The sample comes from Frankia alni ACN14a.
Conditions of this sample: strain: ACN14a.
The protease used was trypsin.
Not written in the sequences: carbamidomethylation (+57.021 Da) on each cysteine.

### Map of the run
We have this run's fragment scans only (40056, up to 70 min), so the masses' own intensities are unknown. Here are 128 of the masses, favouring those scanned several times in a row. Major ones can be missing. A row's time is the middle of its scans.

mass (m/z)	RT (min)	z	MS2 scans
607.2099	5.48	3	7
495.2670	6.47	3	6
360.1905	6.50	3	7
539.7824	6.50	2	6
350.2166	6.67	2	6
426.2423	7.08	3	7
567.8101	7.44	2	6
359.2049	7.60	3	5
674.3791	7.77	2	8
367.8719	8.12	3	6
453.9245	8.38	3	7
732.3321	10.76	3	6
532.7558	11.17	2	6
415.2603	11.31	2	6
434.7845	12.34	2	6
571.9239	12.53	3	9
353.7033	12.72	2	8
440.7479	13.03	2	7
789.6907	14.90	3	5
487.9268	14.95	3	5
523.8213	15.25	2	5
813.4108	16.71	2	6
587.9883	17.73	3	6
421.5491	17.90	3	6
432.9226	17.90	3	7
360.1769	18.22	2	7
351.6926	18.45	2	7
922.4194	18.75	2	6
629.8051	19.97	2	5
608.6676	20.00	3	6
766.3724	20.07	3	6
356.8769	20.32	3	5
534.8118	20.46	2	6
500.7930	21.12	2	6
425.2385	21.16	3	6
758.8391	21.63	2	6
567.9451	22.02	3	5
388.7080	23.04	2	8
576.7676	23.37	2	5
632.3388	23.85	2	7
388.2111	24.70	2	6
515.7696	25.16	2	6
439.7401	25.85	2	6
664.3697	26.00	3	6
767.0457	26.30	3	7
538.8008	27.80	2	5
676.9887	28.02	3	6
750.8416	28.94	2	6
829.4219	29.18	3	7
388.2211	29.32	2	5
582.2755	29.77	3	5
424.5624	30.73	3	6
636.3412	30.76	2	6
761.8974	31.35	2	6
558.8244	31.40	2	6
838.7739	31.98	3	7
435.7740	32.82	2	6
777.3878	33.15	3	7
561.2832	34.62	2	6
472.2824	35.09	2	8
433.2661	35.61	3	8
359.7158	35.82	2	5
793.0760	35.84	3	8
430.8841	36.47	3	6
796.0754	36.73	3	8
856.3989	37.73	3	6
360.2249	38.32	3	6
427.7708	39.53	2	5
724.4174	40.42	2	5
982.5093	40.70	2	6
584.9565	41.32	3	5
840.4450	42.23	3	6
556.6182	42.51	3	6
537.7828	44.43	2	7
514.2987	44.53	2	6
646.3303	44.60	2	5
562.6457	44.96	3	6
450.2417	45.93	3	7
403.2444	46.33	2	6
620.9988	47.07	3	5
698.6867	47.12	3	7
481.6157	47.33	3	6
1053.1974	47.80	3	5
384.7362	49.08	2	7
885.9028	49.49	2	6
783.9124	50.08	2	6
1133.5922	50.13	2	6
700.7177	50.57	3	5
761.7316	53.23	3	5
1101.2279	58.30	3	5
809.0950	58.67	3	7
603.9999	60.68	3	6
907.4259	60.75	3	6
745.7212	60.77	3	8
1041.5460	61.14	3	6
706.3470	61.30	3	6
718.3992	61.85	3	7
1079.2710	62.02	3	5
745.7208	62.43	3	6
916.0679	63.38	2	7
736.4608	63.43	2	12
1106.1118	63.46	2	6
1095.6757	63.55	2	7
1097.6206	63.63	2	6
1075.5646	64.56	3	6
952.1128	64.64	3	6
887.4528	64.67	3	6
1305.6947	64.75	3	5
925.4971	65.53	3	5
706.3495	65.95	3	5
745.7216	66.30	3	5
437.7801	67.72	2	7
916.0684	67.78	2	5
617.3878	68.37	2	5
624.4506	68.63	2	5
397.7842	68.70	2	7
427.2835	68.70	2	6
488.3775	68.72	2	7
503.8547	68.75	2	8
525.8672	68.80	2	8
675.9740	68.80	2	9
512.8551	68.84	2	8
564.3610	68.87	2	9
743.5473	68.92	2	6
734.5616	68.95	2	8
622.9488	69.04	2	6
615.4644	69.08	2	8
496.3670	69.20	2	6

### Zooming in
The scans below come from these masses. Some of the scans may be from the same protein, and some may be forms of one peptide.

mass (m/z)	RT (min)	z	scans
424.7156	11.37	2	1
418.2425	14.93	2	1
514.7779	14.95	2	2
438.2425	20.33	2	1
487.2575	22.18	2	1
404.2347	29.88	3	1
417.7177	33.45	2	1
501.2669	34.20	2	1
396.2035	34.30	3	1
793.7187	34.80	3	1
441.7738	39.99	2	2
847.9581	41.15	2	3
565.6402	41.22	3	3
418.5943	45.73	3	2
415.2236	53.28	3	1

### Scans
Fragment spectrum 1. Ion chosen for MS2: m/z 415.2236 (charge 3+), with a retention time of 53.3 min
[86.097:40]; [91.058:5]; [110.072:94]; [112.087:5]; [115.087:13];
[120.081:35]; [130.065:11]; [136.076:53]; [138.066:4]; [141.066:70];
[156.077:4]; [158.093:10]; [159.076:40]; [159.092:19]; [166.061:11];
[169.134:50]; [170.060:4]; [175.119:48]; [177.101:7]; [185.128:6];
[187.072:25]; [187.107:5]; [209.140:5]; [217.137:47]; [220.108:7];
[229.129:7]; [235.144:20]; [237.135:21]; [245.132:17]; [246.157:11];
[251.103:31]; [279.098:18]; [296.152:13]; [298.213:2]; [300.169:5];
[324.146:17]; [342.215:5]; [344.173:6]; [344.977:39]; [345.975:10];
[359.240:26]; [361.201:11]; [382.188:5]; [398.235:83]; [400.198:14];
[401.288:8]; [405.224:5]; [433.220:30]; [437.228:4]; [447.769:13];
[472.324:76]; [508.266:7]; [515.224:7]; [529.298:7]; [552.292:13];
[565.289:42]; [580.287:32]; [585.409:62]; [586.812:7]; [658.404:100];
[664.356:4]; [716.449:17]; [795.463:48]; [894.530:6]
Proposed sequence: ADYVHWLLAR - very high, 99%
From: HipA-like kinase domain-containing protein (FRAAL1770, Q0RPV7)
Ions assigned: [(658.404, "y_5"), (110.072, "immonium H"), (398.235, "y_6++"), (472.324, "y_4"), (136.076, "immonium Y"), (175.119, "y_1"), (795.463, "y_6"), (86.097, "immonium L/I"), (159.076, "a_2"), (251.103, "DY-CO internal"), (359.240, "y_3"), (187.072, "b_2"), (237.135, "VH internal"), (159.092, "immonium W"), (279.098, "DY internal"), (324.146, "HW internal"), (400.198, "YVH internal"), (447.769, "y_7++"), (296.152, "HW-CO internal"), (246.157, "y_2"), (158.093, "y_1-NH3"), (529.298, "y_8++"), (229.129, "y_2-NH3"), (586.812, "y_9++"), (515.224, "DYVH internal"), (185.128, "LA internal"), (894.530, "y_7"), (112.087, "immonium R-NH3"), (300.169, "WL internal"), (209.140, "VH-CO internal"), (342.215, "y_3-NH3"), (437.228, "HWL internal"), (298.213, "LLA internal")]

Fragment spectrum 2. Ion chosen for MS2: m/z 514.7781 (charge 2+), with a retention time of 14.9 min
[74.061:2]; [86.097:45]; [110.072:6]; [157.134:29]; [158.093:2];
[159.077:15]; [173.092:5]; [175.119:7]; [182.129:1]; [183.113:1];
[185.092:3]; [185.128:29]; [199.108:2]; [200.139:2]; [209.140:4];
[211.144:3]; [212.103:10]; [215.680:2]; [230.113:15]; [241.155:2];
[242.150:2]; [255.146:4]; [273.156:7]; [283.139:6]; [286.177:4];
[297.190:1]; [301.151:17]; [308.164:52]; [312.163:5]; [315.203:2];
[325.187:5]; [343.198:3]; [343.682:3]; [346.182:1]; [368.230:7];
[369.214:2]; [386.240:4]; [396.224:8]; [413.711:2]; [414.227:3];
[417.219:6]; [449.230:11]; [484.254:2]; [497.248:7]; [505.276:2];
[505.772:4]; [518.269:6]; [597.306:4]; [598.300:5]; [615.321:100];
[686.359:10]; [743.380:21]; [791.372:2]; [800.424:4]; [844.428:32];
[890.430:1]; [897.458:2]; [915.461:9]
Proposed sequence: IATGAPTANGR - very high, 99%
From: Carboxylase (FRAAL0299, Q0RTX1)
Ions assigned: [(615.321, "y_6"), (308.164, "y_6++"), (86.097, "immonium L/I"), (844.428, "y_9"), (185.128, "b_2"), (157.134, "a_2"), (743.380, "y_8"), (301.151, "ATGA internal"), (230.113, "ATG internal"), (159.077, "TG internal"), (449.230, "y_10-H2O++"), (212.103, "ATG-H2O internal"), (686.359, "y_7"), (915.461, "y_10"), (396.224, "b_5-H2O"), (175.119, "y_1"), (518.269, "y_5"), (417.219, "y_4"), (173.092, "AT internal"), (598.300, "y_6-NH3"), (325.187, "b_4-H2O"), (286.177, "b_3"), (597.306, "y_6-H2O"), (505.772, "p-H2O++"), (343.198, "b_4"), (343.682, "y_7++"), (413.711, "y_9-H2O++"), (199.108, "PT internal"), (74.061, "immonium T"), (315.203, "a_4"), (897.458, "y_10-H2O"), (158.093, "y_1-NH3"), (346.182, "y_3")]

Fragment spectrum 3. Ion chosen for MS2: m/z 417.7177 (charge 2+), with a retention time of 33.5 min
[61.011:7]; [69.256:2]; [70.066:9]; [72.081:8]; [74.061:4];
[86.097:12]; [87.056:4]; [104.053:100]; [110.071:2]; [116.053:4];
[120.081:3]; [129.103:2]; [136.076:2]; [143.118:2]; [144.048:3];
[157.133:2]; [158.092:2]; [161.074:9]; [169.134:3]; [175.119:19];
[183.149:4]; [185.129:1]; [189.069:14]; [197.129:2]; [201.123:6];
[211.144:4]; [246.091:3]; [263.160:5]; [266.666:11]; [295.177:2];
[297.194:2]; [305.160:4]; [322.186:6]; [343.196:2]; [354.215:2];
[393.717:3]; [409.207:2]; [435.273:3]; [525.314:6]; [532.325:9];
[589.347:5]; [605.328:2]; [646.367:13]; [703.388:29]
Proposed sequence: MGGGPIFR - very high, 99%
From: Carboxylase (FRAAL0299, Q0RTX1)
Ions assigned: [(104.053, "immonium M"), (703.388, "y_7"), (175.119, "y_1"), (189.069, "b_2"), (646.367, "y_6"), (86.097, "immonium L/I"), (266.666, "y_4++"), (161.074, "a_2"), (70.066, "immonium P"), (532.325, "y_4"), (322.186, "y_2"), (589.347, "y_5"), (183.149, "PI-CO internal"), (211.144, "PI internal"), (305.160, "y_2-NH3"), (246.091, "b_3"), (120.081, "immonium F"), (435.273, "y_3"), (409.207, "p-NH3++"), (158.092, "y_1-NH3"), (295.177, "y_5++")]

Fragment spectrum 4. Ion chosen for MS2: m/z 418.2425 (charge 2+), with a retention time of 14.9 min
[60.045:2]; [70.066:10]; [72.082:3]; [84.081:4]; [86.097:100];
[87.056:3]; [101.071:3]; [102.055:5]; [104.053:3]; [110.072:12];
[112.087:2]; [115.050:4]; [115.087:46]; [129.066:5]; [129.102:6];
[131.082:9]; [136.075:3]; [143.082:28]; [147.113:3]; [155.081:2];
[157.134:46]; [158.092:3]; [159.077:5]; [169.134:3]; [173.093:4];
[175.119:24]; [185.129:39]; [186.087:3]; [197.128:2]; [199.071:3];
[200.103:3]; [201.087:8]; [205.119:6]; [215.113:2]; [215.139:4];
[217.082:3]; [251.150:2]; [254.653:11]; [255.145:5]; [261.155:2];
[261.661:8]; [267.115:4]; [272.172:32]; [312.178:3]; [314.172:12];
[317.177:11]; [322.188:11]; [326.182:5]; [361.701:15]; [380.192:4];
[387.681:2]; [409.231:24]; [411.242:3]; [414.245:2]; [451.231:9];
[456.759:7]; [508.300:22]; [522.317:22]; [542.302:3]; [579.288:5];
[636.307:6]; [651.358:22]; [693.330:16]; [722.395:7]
Proposed sequence: LAEIHPR - very high, 99%
From: Carboxylase (FRAAL0299, Q0RTX1)
Ions assigned: [(86.097, "immonium L/I"), (157.134, "a_2"), (185.129, "b_2"), (272.172, "y_2"), (175.119, "y_1"), (409.231, "y_3"), (651.358, "y_5"), (522.317, "y_4"), (361.701, "y_6++"), (314.172, "b_3"), (110.072, "immonium H"), (317.177, "y_5-H2O++"), (70.066, "immonium P"), (451.231, "AEIH internal"), (261.661, "y_4++"), (201.087, "AE internal"), (722.395, "y_6"), (102.055, "immonium E"), (326.182, "y_5++"), (255.145, "y_2-NH3"), (173.093, "AE-CO internal"), (380.192, "EIH internal"), (158.092, "y_1-NH3"), (112.087, "immonium R-NH3"), (251.150, "IH internal")]

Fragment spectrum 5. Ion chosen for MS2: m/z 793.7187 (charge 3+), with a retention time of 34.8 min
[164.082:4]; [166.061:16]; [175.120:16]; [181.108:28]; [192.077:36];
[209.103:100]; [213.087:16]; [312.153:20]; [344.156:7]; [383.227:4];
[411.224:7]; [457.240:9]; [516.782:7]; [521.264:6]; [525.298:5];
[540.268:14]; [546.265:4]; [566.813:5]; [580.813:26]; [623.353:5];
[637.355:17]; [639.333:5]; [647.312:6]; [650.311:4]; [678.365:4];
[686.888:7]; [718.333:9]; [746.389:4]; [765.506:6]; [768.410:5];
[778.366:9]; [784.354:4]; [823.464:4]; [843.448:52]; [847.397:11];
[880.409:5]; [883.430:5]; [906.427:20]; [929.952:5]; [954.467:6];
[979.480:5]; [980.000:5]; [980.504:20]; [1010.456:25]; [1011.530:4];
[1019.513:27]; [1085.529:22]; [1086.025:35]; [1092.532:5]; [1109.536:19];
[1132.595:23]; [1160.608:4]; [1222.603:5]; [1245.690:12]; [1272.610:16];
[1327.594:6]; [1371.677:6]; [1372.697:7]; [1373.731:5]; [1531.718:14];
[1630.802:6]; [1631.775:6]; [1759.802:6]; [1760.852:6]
Proposed sequence: AHPDVVEVCVYEHPGTYIHR selected as M+1 - very high, 99%
From: Carboxylase (FRAAL0299, Q0RTX1)
Ions assigned: [(209.103, "b_2"), (843.448, "y_7"), (1086.025, "y_18++ 13C"), (181.108, "a_2"), (1085.529, "y_18++"), (312.153, "PDV internal"), (980.504, "y_8"), (1109.536, "y_9"), (1272.610, "y_10"), (175.120, "y_1"), (213.087, "PD internal"), (1531.718, "y_12"), (540.268, "PDVVE internal"), (411.224, "PDVV internal"), (1630.802, "y_13"), (1371.677, "y_11"), (1759.802, "y_14"), (880.409, "y_14++"), (979.480, "y_16++"), (929.952, "y_15++"), (1092.532, "y_9-NH3"), (639.333, "PDVVEV internal"), (746.389, "y_6"), (546.265, "y_9-H2O++")]

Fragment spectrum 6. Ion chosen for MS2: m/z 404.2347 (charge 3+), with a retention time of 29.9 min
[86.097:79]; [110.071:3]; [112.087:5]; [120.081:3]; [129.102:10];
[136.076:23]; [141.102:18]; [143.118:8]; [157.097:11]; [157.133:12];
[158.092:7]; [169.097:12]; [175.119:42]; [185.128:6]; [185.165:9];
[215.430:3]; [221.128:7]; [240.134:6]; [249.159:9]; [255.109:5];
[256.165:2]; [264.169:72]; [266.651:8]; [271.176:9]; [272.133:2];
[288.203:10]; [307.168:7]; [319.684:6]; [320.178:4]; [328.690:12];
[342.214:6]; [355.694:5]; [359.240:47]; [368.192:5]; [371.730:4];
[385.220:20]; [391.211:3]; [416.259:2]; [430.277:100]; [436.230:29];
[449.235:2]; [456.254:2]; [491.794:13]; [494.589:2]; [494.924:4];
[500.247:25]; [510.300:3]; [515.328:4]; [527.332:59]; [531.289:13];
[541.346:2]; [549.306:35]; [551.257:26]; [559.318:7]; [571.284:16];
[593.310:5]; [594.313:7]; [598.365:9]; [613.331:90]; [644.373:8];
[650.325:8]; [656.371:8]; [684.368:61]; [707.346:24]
Proposed sequence: IDRLDAPAAIR - very high, 99%
From: Carboxylase (FRAAL0299, Q0RTX1)
Ions assigned: [(430.277, "y_4"), (613.331, "b_5"), (86.097, "immonium L/I"), (264.169, "y_5++"), (684.368, "b_6"), (527.332, "y_5"), (359.240, "y_3"), (175.119, "y_1"), (549.306, "y_10++"), (500.247, "DRLD internal"), (385.220, "b_3"), (141.102, "AP-CO internal"), (491.794, "y_9++"), (157.133, "AI-CO internal"), (169.097, "AP internal"), (288.203, "y_2"), (271.176, "y_2-NH3"), (598.365, "y_6"), (656.371, "a_6"), (307.168, "b_5++"), (158.092, "y_1-NH3"), (240.134, "APA internal"), (185.128, "AI internal"), (342.214, "y_3-NH3"), (112.087, "immonium R-NH3"), (368.192, "b_3-NH3"), (391.211, "b_7++"), (510.300, "y_5-NH3"), (272.133, "DR internal"), (456.254, "RLDA internal"), (256.165, "AAI internal")]

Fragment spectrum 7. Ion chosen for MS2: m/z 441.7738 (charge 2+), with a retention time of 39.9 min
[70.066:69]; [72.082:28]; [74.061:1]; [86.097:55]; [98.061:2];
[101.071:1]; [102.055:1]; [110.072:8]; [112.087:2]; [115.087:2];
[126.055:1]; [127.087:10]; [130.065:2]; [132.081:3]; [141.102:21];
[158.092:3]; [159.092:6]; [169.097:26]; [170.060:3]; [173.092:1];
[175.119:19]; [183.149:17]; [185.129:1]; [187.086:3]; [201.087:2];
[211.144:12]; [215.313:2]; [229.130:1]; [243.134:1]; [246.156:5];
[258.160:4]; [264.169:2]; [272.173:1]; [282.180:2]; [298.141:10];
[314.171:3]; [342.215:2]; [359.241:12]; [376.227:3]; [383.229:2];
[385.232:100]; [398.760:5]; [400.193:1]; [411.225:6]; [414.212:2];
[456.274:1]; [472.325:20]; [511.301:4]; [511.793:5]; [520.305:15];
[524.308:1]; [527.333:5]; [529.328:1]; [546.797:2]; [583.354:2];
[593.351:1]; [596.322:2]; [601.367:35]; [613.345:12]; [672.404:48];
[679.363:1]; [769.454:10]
Proposed sequence: LPAELLAR - very high, 99%
From: Carboxylase (FRAAL0299, Q0RTX1)
Ions assigned: [(385.232, "y_7++"), (70.066, "immonium P"), (86.097, "immonium L/I"), (672.404, "y_6"), (601.367, "y_5"), (169.097, "PA internal"), (141.102, "PA-CO internal"), (472.325, "y_4"), (175.119, "y_1"), (183.149, "a_2"), (211.144, "b_2"), (359.241, "y_3"), (769.454, "y_7"), (298.141, "PAE internal"), (411.225, "b_4"), (246.156, "y_2"), (376.227, "y_7-H2O++"), (158.092, "y_1-NH3"), (314.171, "AEL internal"), (583.354, "y_5-H2O"), (112.087, "immonium R-NH3"), (383.229, "a_4"), (201.087, "AE internal"), (282.180, "b_3"), (342.215, "y_3-NH3"), (264.169, "b_3-H2O"), (102.055, "immonium E"), (229.130, "y_2-NH3"), (524.308, "b_5"), (173.092, "AE-CO internal"), (185.129, "LA internal"), (243.134, "EL internal")]

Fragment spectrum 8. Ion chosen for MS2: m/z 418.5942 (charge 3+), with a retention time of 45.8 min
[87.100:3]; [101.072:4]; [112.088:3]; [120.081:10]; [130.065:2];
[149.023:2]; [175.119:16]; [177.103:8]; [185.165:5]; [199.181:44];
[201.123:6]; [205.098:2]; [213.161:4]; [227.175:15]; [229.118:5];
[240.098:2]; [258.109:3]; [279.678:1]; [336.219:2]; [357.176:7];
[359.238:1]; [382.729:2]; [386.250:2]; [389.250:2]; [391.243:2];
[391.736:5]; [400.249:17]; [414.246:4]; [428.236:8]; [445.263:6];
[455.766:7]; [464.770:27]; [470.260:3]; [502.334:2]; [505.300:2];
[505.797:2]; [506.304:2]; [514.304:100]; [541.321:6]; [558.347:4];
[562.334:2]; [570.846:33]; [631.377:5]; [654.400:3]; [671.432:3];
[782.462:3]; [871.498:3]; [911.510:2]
Proposed sequence: LLVEQLIGGRR - very high, 99%
From: Carboxylase (FRAAL0299, Q0RTX1)
Ions assigned: [(514.304, "y_9++"), (199.181, "a_2"), (570.846, "y_10++"), (464.770, "y_8++"), (400.249, "y_7++"), (175.119, "y_1"), (227.175, "b_2"), (428.236, "y_4-NH3"), (357.176, "VEQ internal"), (455.766, "y_8-H2O++"), (541.321, "y_5-NH3"), (201.123, "VE-CO internal"), (445.263, "y_4"), (391.736, "y_7-NH3++"), (229.118, "VE internal"), (185.165, "LV-CO internal"), (101.072, "immonium Q"), (558.347, "y_5"), (213.161, "LV internal"), (470.260, "LVEQ internal"), (654.400, "y_6-NH3"), (112.088, "immonium R-NH3"), (782.462, "y_7-NH3"), (258.109, "EQ internal"), (671.432, "y_6"), (336.219, "y_6++"), (911.510, "y_8-NH3"), (240.098, "EQ-H2O internal"), (505.300, "y_9-H2O++"), (562.334, "y_10-NH3++"), (279.678, "y_5++")]

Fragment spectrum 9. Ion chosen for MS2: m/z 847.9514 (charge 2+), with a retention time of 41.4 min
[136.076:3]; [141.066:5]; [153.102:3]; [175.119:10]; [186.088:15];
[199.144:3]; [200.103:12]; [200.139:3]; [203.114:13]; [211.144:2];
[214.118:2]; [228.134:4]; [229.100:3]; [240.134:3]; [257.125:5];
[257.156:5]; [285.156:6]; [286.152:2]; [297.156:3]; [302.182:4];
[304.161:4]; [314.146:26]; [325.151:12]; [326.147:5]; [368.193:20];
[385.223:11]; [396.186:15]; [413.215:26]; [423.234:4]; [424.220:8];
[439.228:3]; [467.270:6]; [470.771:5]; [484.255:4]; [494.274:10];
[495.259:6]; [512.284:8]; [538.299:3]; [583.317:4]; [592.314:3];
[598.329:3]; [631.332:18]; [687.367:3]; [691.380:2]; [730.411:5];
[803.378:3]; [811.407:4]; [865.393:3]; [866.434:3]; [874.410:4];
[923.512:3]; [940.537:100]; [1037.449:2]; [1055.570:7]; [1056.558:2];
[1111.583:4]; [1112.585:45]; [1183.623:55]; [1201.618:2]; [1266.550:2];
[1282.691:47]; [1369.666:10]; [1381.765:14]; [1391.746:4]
Proposed sequence: GGAQVVAGDPLVHATFR - very high, 99%
From: Carboxylase (FRAAL0299, Q0RTX1)
Ions assigned: [(940.537, "y_8"), (1183.623, "y_11"), (1282.691, "y_12"), (1112.585, "y_10"), (314.146, "b_4"), (413.215, "b_5"), (631.332, "y_5"), (396.186, "b_5-NH3"), (186.088, "b_3"), (1381.765, "y_13"), (200.103, "AQ internal"), (385.223, "a_5"), (175.119, "y_1"), (494.274, "y_4"), (512.284, "b_6"), (1055.570, "y_9"), (495.259, "b_6-NH3"), (470.771, "y_8++"), (257.125, "GAQ internal"), (583.317, "b_7"), (228.134, "QV internal"), (423.234, "y_3"), (687.367, "b_15++"), (923.512, "y_8-NH3"), (592.314, "y_11++"), (200.139, "QV-CO internal"), (199.144, "VV internal"), (1201.618, "b_13"), (691.380, "y_13++"), (286.152, "a_4"), (211.144, "PL internal")]

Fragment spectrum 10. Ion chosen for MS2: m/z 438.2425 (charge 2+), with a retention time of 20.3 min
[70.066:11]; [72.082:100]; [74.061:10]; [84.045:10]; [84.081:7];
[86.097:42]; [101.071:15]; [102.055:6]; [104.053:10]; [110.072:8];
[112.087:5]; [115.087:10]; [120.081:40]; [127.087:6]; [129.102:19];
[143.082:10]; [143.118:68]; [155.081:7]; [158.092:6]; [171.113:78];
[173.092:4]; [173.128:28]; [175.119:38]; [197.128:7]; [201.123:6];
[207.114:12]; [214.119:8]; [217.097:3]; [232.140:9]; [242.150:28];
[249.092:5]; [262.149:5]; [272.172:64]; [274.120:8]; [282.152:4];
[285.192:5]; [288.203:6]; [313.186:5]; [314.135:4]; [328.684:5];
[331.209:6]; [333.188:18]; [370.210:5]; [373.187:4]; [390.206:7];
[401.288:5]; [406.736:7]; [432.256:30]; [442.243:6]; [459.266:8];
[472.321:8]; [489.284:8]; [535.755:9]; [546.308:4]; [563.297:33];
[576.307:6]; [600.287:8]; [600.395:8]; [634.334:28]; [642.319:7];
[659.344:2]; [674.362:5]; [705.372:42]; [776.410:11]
Proposed sequence: VAAAMVASR - very high, 99%
From: HipA-like kinase domain-containing protein (FRAAL1770, Q0RPV7)
Ions assigned: [(72.082, "immonium V"), (171.113, "b_2"), (143.118, "a_2"), (705.372, "y_7"), (175.119, "y_1"), (563.297, "y_5"), (432.256, "y_4"), (634.334, "y_6"), (242.150, "b_3"), (333.188, "y_3"), (776.410, "y_8"), (143.082, "AA internal"), (104.053, "immonium M"), (115.087, "AA-CO internal"), (274.120, "AAM internal"), (214.119, "AAA internal"), (158.092, "y_1-NH3"), (313.186, "b_4"), (262.149, "y_2"), (112.087, "immonium R-NH3"), (285.192, "a_4"), (282.152, "y_5++")]

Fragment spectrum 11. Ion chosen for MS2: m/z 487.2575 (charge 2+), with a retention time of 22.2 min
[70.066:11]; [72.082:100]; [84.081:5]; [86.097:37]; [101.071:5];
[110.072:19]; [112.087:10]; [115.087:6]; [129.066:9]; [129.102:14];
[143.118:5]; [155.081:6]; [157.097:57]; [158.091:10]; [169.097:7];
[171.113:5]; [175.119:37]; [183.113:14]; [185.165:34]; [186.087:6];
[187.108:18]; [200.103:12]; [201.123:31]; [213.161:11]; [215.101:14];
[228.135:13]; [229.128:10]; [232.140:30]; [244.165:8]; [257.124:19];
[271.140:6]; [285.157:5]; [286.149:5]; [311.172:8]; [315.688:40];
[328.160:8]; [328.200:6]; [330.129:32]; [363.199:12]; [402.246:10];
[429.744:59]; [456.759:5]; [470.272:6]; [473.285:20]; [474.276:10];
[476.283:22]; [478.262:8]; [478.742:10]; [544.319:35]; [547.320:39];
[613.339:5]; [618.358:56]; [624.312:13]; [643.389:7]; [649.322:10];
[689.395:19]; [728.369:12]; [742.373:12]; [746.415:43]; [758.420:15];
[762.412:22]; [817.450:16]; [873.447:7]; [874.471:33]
Proposed sequence: VDDVAAGAVR selected as M+1 - high, 90%
From: Carboxylase (FRAAL0299, Q0RTX1)
Ions assigned: [(72.082, "immonium V"), (175.119, "y_1"), (544.319, "y_6"), (330.129, "b_3"), (473.285, "y_5"), (187.108, "a_2"), (758.420, "y_8"), (215.101, "b_2"), (228.135, "GAV internal"), (200.103, "AAG internal"), (158.091, "y_1-NH3"), (402.246, "y_4"), (112.087, "immonium R-NH3"), (643.389, "y_7"), (873.447, "y_9"), (271.140, "AAGA internal"), (328.200, "y_3-NH3")]

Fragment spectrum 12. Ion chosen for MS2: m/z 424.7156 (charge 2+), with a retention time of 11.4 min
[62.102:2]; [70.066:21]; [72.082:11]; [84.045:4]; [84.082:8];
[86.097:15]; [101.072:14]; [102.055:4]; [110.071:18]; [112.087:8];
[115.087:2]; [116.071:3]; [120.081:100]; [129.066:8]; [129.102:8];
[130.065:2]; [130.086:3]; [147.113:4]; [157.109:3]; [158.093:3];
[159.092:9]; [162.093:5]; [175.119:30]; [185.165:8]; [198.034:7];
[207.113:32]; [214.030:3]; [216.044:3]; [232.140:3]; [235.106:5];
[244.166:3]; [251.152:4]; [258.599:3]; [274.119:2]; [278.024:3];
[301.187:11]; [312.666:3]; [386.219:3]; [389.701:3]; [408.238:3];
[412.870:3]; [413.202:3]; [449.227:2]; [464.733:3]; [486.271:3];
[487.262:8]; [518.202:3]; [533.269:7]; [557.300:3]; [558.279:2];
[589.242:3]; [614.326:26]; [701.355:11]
Proposed sequence: FSGAGQGPK - very high, 99%
From: HipA-like kinase domain-containing protein (FRAAL1770, Q0RPV7)
Ions assigned: [(120.081, "immonium F"), (207.113, "a_2"), (614.326, "y_7"), (70.066, "immonium P"), (101.072, "immonium Q"), (301.187, "y_3"), (701.355, "y_8"), (84.082, "immonium K-NH3"), (129.102, "y_1-H2O"), (129.066, "GA internal"), (235.106, "b_2"), (84.045, "immonium Q-NH3"), (147.113, "y_1"), (486.271, "y_5"), (244.166, "y_2"), (557.300, "y_6"), (130.086, "y_1-NH3"), (274.119, "b_3-H2O")]

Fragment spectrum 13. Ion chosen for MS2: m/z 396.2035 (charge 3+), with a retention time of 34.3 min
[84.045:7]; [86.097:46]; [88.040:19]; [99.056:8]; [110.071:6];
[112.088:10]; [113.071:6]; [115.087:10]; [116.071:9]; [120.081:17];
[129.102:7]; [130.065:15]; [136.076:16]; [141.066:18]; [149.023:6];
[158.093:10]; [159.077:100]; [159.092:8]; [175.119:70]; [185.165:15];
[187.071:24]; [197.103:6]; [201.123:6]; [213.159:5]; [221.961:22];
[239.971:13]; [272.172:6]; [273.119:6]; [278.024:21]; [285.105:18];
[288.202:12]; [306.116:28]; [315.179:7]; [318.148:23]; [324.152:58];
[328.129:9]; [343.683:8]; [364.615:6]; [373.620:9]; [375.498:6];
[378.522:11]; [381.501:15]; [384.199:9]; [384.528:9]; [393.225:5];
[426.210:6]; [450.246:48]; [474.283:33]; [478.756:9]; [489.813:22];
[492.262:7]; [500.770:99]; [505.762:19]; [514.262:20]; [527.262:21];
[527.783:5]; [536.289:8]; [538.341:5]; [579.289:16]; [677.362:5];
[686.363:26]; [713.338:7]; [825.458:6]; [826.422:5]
Proposed sequence: DATGRPDWLR - very high, 99%
From: HipA-like kinase domain-containing protein (FRAAL1770, Q0RPV7)
Ions assigned: [(159.077, "a_2"), (500.770, "y_8++"), (175.119, "y_1"), (450.246, "y_7++"), (86.097, "immonium L/I"), (474.283, "y_3"), (686.363, "y_5"), (187.071, "b_2"), (88.040, "a_1"), (288.202, "y_2"), (112.088, "immonium R-NH3"), (158.093, "y_1-NH3"), (159.092, "immonium W"), (343.683, "y_5++"), (536.289, "y_9++"), (315.179, "TGR internal"), (492.262, "y_8-NH3++"), (426.210, "GRPD internal")]

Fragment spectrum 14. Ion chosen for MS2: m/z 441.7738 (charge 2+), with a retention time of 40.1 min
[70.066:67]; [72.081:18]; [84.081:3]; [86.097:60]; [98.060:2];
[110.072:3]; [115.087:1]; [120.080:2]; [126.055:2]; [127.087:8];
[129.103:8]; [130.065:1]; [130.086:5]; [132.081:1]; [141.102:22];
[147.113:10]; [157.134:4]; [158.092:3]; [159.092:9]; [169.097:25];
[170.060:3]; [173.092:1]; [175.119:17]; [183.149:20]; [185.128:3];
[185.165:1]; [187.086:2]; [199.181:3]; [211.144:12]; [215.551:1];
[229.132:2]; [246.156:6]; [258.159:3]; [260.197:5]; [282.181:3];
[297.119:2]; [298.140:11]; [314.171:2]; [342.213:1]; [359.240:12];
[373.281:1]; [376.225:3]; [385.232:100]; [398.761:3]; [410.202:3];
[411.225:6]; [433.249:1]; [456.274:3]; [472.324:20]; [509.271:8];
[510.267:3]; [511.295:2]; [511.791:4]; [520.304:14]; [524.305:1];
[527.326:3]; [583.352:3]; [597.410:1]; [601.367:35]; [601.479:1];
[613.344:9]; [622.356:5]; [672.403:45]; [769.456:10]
The same precursor as scan 7 and at about the same time. The peaks in common include scan 7's y_1, y_2, y_3, y_4, y_5, y_6, y_7 and y_7++.
Proposed sequence: LPAELLAR - very high, 99%
From: Carboxylase (FRAAL0299, Q0RTX1)
Ions assigned: [(385.232, "y_7++"), (70.066, "immonium P"), (86.097, "immonium L/I"), (672.403, "y_6"), (601.367, "y_5"), (169.097, "PA internal"), (141.102, "PA-CO internal"), (183.149, "a_2"), (472.324, "y_4"), (175.119, "y_1"), (211.144, "b_2"), (359.240, "y_3"), (298.140, "PAE internal"), (769.456, "y_7"), (246.156, "y_2"), (411.225, "b_4"), (157.134, "LA-CO internal"), (376.225, "y_7-H2O++"), (158.092, "y_1-NH3"), (185.128, "LA internal"), (282.181, "b_3"), (583.352, "y_5-H2O"), (314.171, "AEL internal"), (229.132, "y_2-NH3"), (524.305, "b_5"), (342.213, "y_3-NH3")]

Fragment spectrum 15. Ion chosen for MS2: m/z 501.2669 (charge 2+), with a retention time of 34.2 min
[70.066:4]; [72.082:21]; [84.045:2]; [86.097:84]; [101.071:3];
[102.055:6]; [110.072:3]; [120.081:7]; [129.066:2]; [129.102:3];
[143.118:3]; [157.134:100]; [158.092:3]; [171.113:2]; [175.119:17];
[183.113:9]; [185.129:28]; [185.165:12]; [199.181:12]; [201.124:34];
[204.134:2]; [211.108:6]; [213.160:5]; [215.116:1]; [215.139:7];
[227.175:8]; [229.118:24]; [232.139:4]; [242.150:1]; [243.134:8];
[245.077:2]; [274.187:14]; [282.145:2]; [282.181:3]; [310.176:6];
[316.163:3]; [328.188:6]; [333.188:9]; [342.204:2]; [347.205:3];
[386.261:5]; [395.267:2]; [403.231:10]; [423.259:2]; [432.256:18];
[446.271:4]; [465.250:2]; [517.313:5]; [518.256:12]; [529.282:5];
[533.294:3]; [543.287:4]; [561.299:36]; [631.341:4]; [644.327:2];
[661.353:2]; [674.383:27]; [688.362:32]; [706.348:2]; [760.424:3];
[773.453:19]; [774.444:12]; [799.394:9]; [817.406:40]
Proposed sequence: AIEGLDEVR - very high, 99%
From: Carboxylase (FRAAL0299, Q0RTX1)
Ions assigned: [(157.134, "a_2"), (86.097, "immonium L/I"), (817.406, "y_7"), (201.124, "LD-CO internal"), (688.362, "y_6"), (185.129, "b_2"), (229.118, "LD internal"), (72.082, "immonium V"), (175.119, "y_1"), (274.187, "y_2"), (518.256, "y_4"), (403.231, "y_3"), (799.394, "y_7-H2O"), (243.134, "IE internal"), (215.139, "IE-CO internal"), (102.055, "immonium E"), (631.341, "y_5"), (158.092, "y_1-NH3"), (143.118, "GL-CO internal"), (245.077, "DE internal"), (171.113, "GL internal"), (84.045, "immonium E-H2O")]

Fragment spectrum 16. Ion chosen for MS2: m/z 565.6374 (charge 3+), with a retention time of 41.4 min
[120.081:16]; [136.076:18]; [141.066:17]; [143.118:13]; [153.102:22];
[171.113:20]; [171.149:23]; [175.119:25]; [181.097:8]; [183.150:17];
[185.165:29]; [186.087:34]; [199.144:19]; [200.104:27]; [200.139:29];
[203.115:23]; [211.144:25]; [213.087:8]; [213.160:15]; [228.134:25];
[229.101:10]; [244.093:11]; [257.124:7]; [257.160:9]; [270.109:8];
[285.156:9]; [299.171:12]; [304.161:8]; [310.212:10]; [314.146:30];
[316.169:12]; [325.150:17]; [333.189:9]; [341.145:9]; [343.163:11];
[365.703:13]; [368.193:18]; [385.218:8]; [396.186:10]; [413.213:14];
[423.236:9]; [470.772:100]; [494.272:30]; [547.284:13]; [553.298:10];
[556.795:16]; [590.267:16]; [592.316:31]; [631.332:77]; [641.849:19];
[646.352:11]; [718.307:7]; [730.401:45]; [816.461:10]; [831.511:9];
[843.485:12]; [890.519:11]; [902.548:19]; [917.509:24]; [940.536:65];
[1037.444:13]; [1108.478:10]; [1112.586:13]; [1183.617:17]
Same neutral mass as scan 9, at another charge and at about the same time. The peaks in common include that scan's y_3, y_4, y_5, y_8, y_8++, y_10, y_11 and y_11++.
Proposed sequence: GGAQVVAGDPLVHATFR - very high, 99%
From: Carboxylase (FRAAL0299, Q0RTX1)
Ions assigned: [(470.772, "y_8++"), (631.332, "y_5"), (940.536, "y_8"), (730.401, "y_6"), (186.087, "b_3"), (592.316, "y_11++"), (314.146, "b_4"), (494.272, "y_4"), (200.139, "QV-CO internal"), (200.104, "AQ internal"), (228.134, "QV internal"), (211.144, "PL internal"), (175.119, "y_1"), (203.115, "y_3-H2O++"), (171.149, "VV-CO internal"), (171.113, "VA internal"), (641.849, "y_12++"), (199.144, "VV internal"), (183.150, "PL-CO internal"), (1183.617, "y_11"), (120.081, "immonium F"), (556.795, "y_10++"), (413.213, "b_5"), (143.118, "VA-CO internal"), (365.703, "y_6++"), (1112.586, "y_10"), (299.171, "AQV internal"), (843.485, "y_7"), (316.169, "y_5++"), (244.093, "AGD internal"), (343.163, "VAGD internal"), (310.212, "PLV internal"), (396.186, "b_5-NH3"), (423.236, "y_3"), (341.145, "AGDP internal"), (385.218, "a_5"), (270.109, "GDP internal"), (213.087, "DP internal"), (257.124, "GAQ internal")]
Probably co-isolated: LVTGLVVDTGR (2+, m/z 565.33): b_2 213.160, y_3 333.189, y_5 547.284, y_6 646.352, y_8 816.461, y_9 917.509

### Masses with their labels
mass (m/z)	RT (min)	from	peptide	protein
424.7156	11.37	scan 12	FSGAGQGPK	HipA-like kinase domain-containing protein (Q0RPV7)
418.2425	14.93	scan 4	LAEIHPR	Carboxylase (Q0RTX1)
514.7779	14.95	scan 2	IATGAPTANGR	Carboxylase (Q0RTX1)
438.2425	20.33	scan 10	VAAAMVASR	HipA-like kinase domain-containing protein (Q0RPV7)
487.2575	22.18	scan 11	VDDVAAGAVR selected as M+1	Carboxylase (Q0RTX1)
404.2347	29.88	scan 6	IDRLDAPAAIR	Carboxylase (Q0RTX1)
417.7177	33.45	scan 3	MGGGPIFR	Carboxylase (Q0RTX1)
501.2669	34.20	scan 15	AIEGLDEVR	Carboxylase (Q0RTX1)
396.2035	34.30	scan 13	DATGRPDWLR	HipA-like kinase domain-containing protein (Q0RPV7)
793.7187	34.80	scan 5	AHPDVVEVCVYEHPGTYIHR selected as M+1	Carboxylase (Q0RTX1)
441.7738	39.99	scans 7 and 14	LPAELLAR	Carboxylase (Q0RTX1)
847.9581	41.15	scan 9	GGAQVVAGDPLVHATFR	Carboxylase (Q0RTX1)
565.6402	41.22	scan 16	GGAQVVAGDPLVHATFR	Carboxylase (Q0RTX1)
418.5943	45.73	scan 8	LLVEQLIGGRR	Carboxylase (Q0RTX1)
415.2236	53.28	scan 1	ADYVHWLLAR	HipA-like kinase domain-containing protein (Q0RPV7)

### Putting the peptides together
- Scans 1, 10, 12 and 13: 4 peptides of HipA-like kinase domain-containing protein (FRAAL1770, Q0RPV7). These scans cover residues 35-43, 225-234, 264-272 and 275-284 of its 302 residues.
- Scans 2, 3, 4, 5, 6, 7, 8, 9, 11, 14, 15 and 16: 10 peptides of Carboxylase (FRAAL0299, Q0RTX1). These scans cover residues 23-29, 54-64, 183-199, 206-216, 268-285, 314-321, 338-348 and 396-424 of its 473 residues.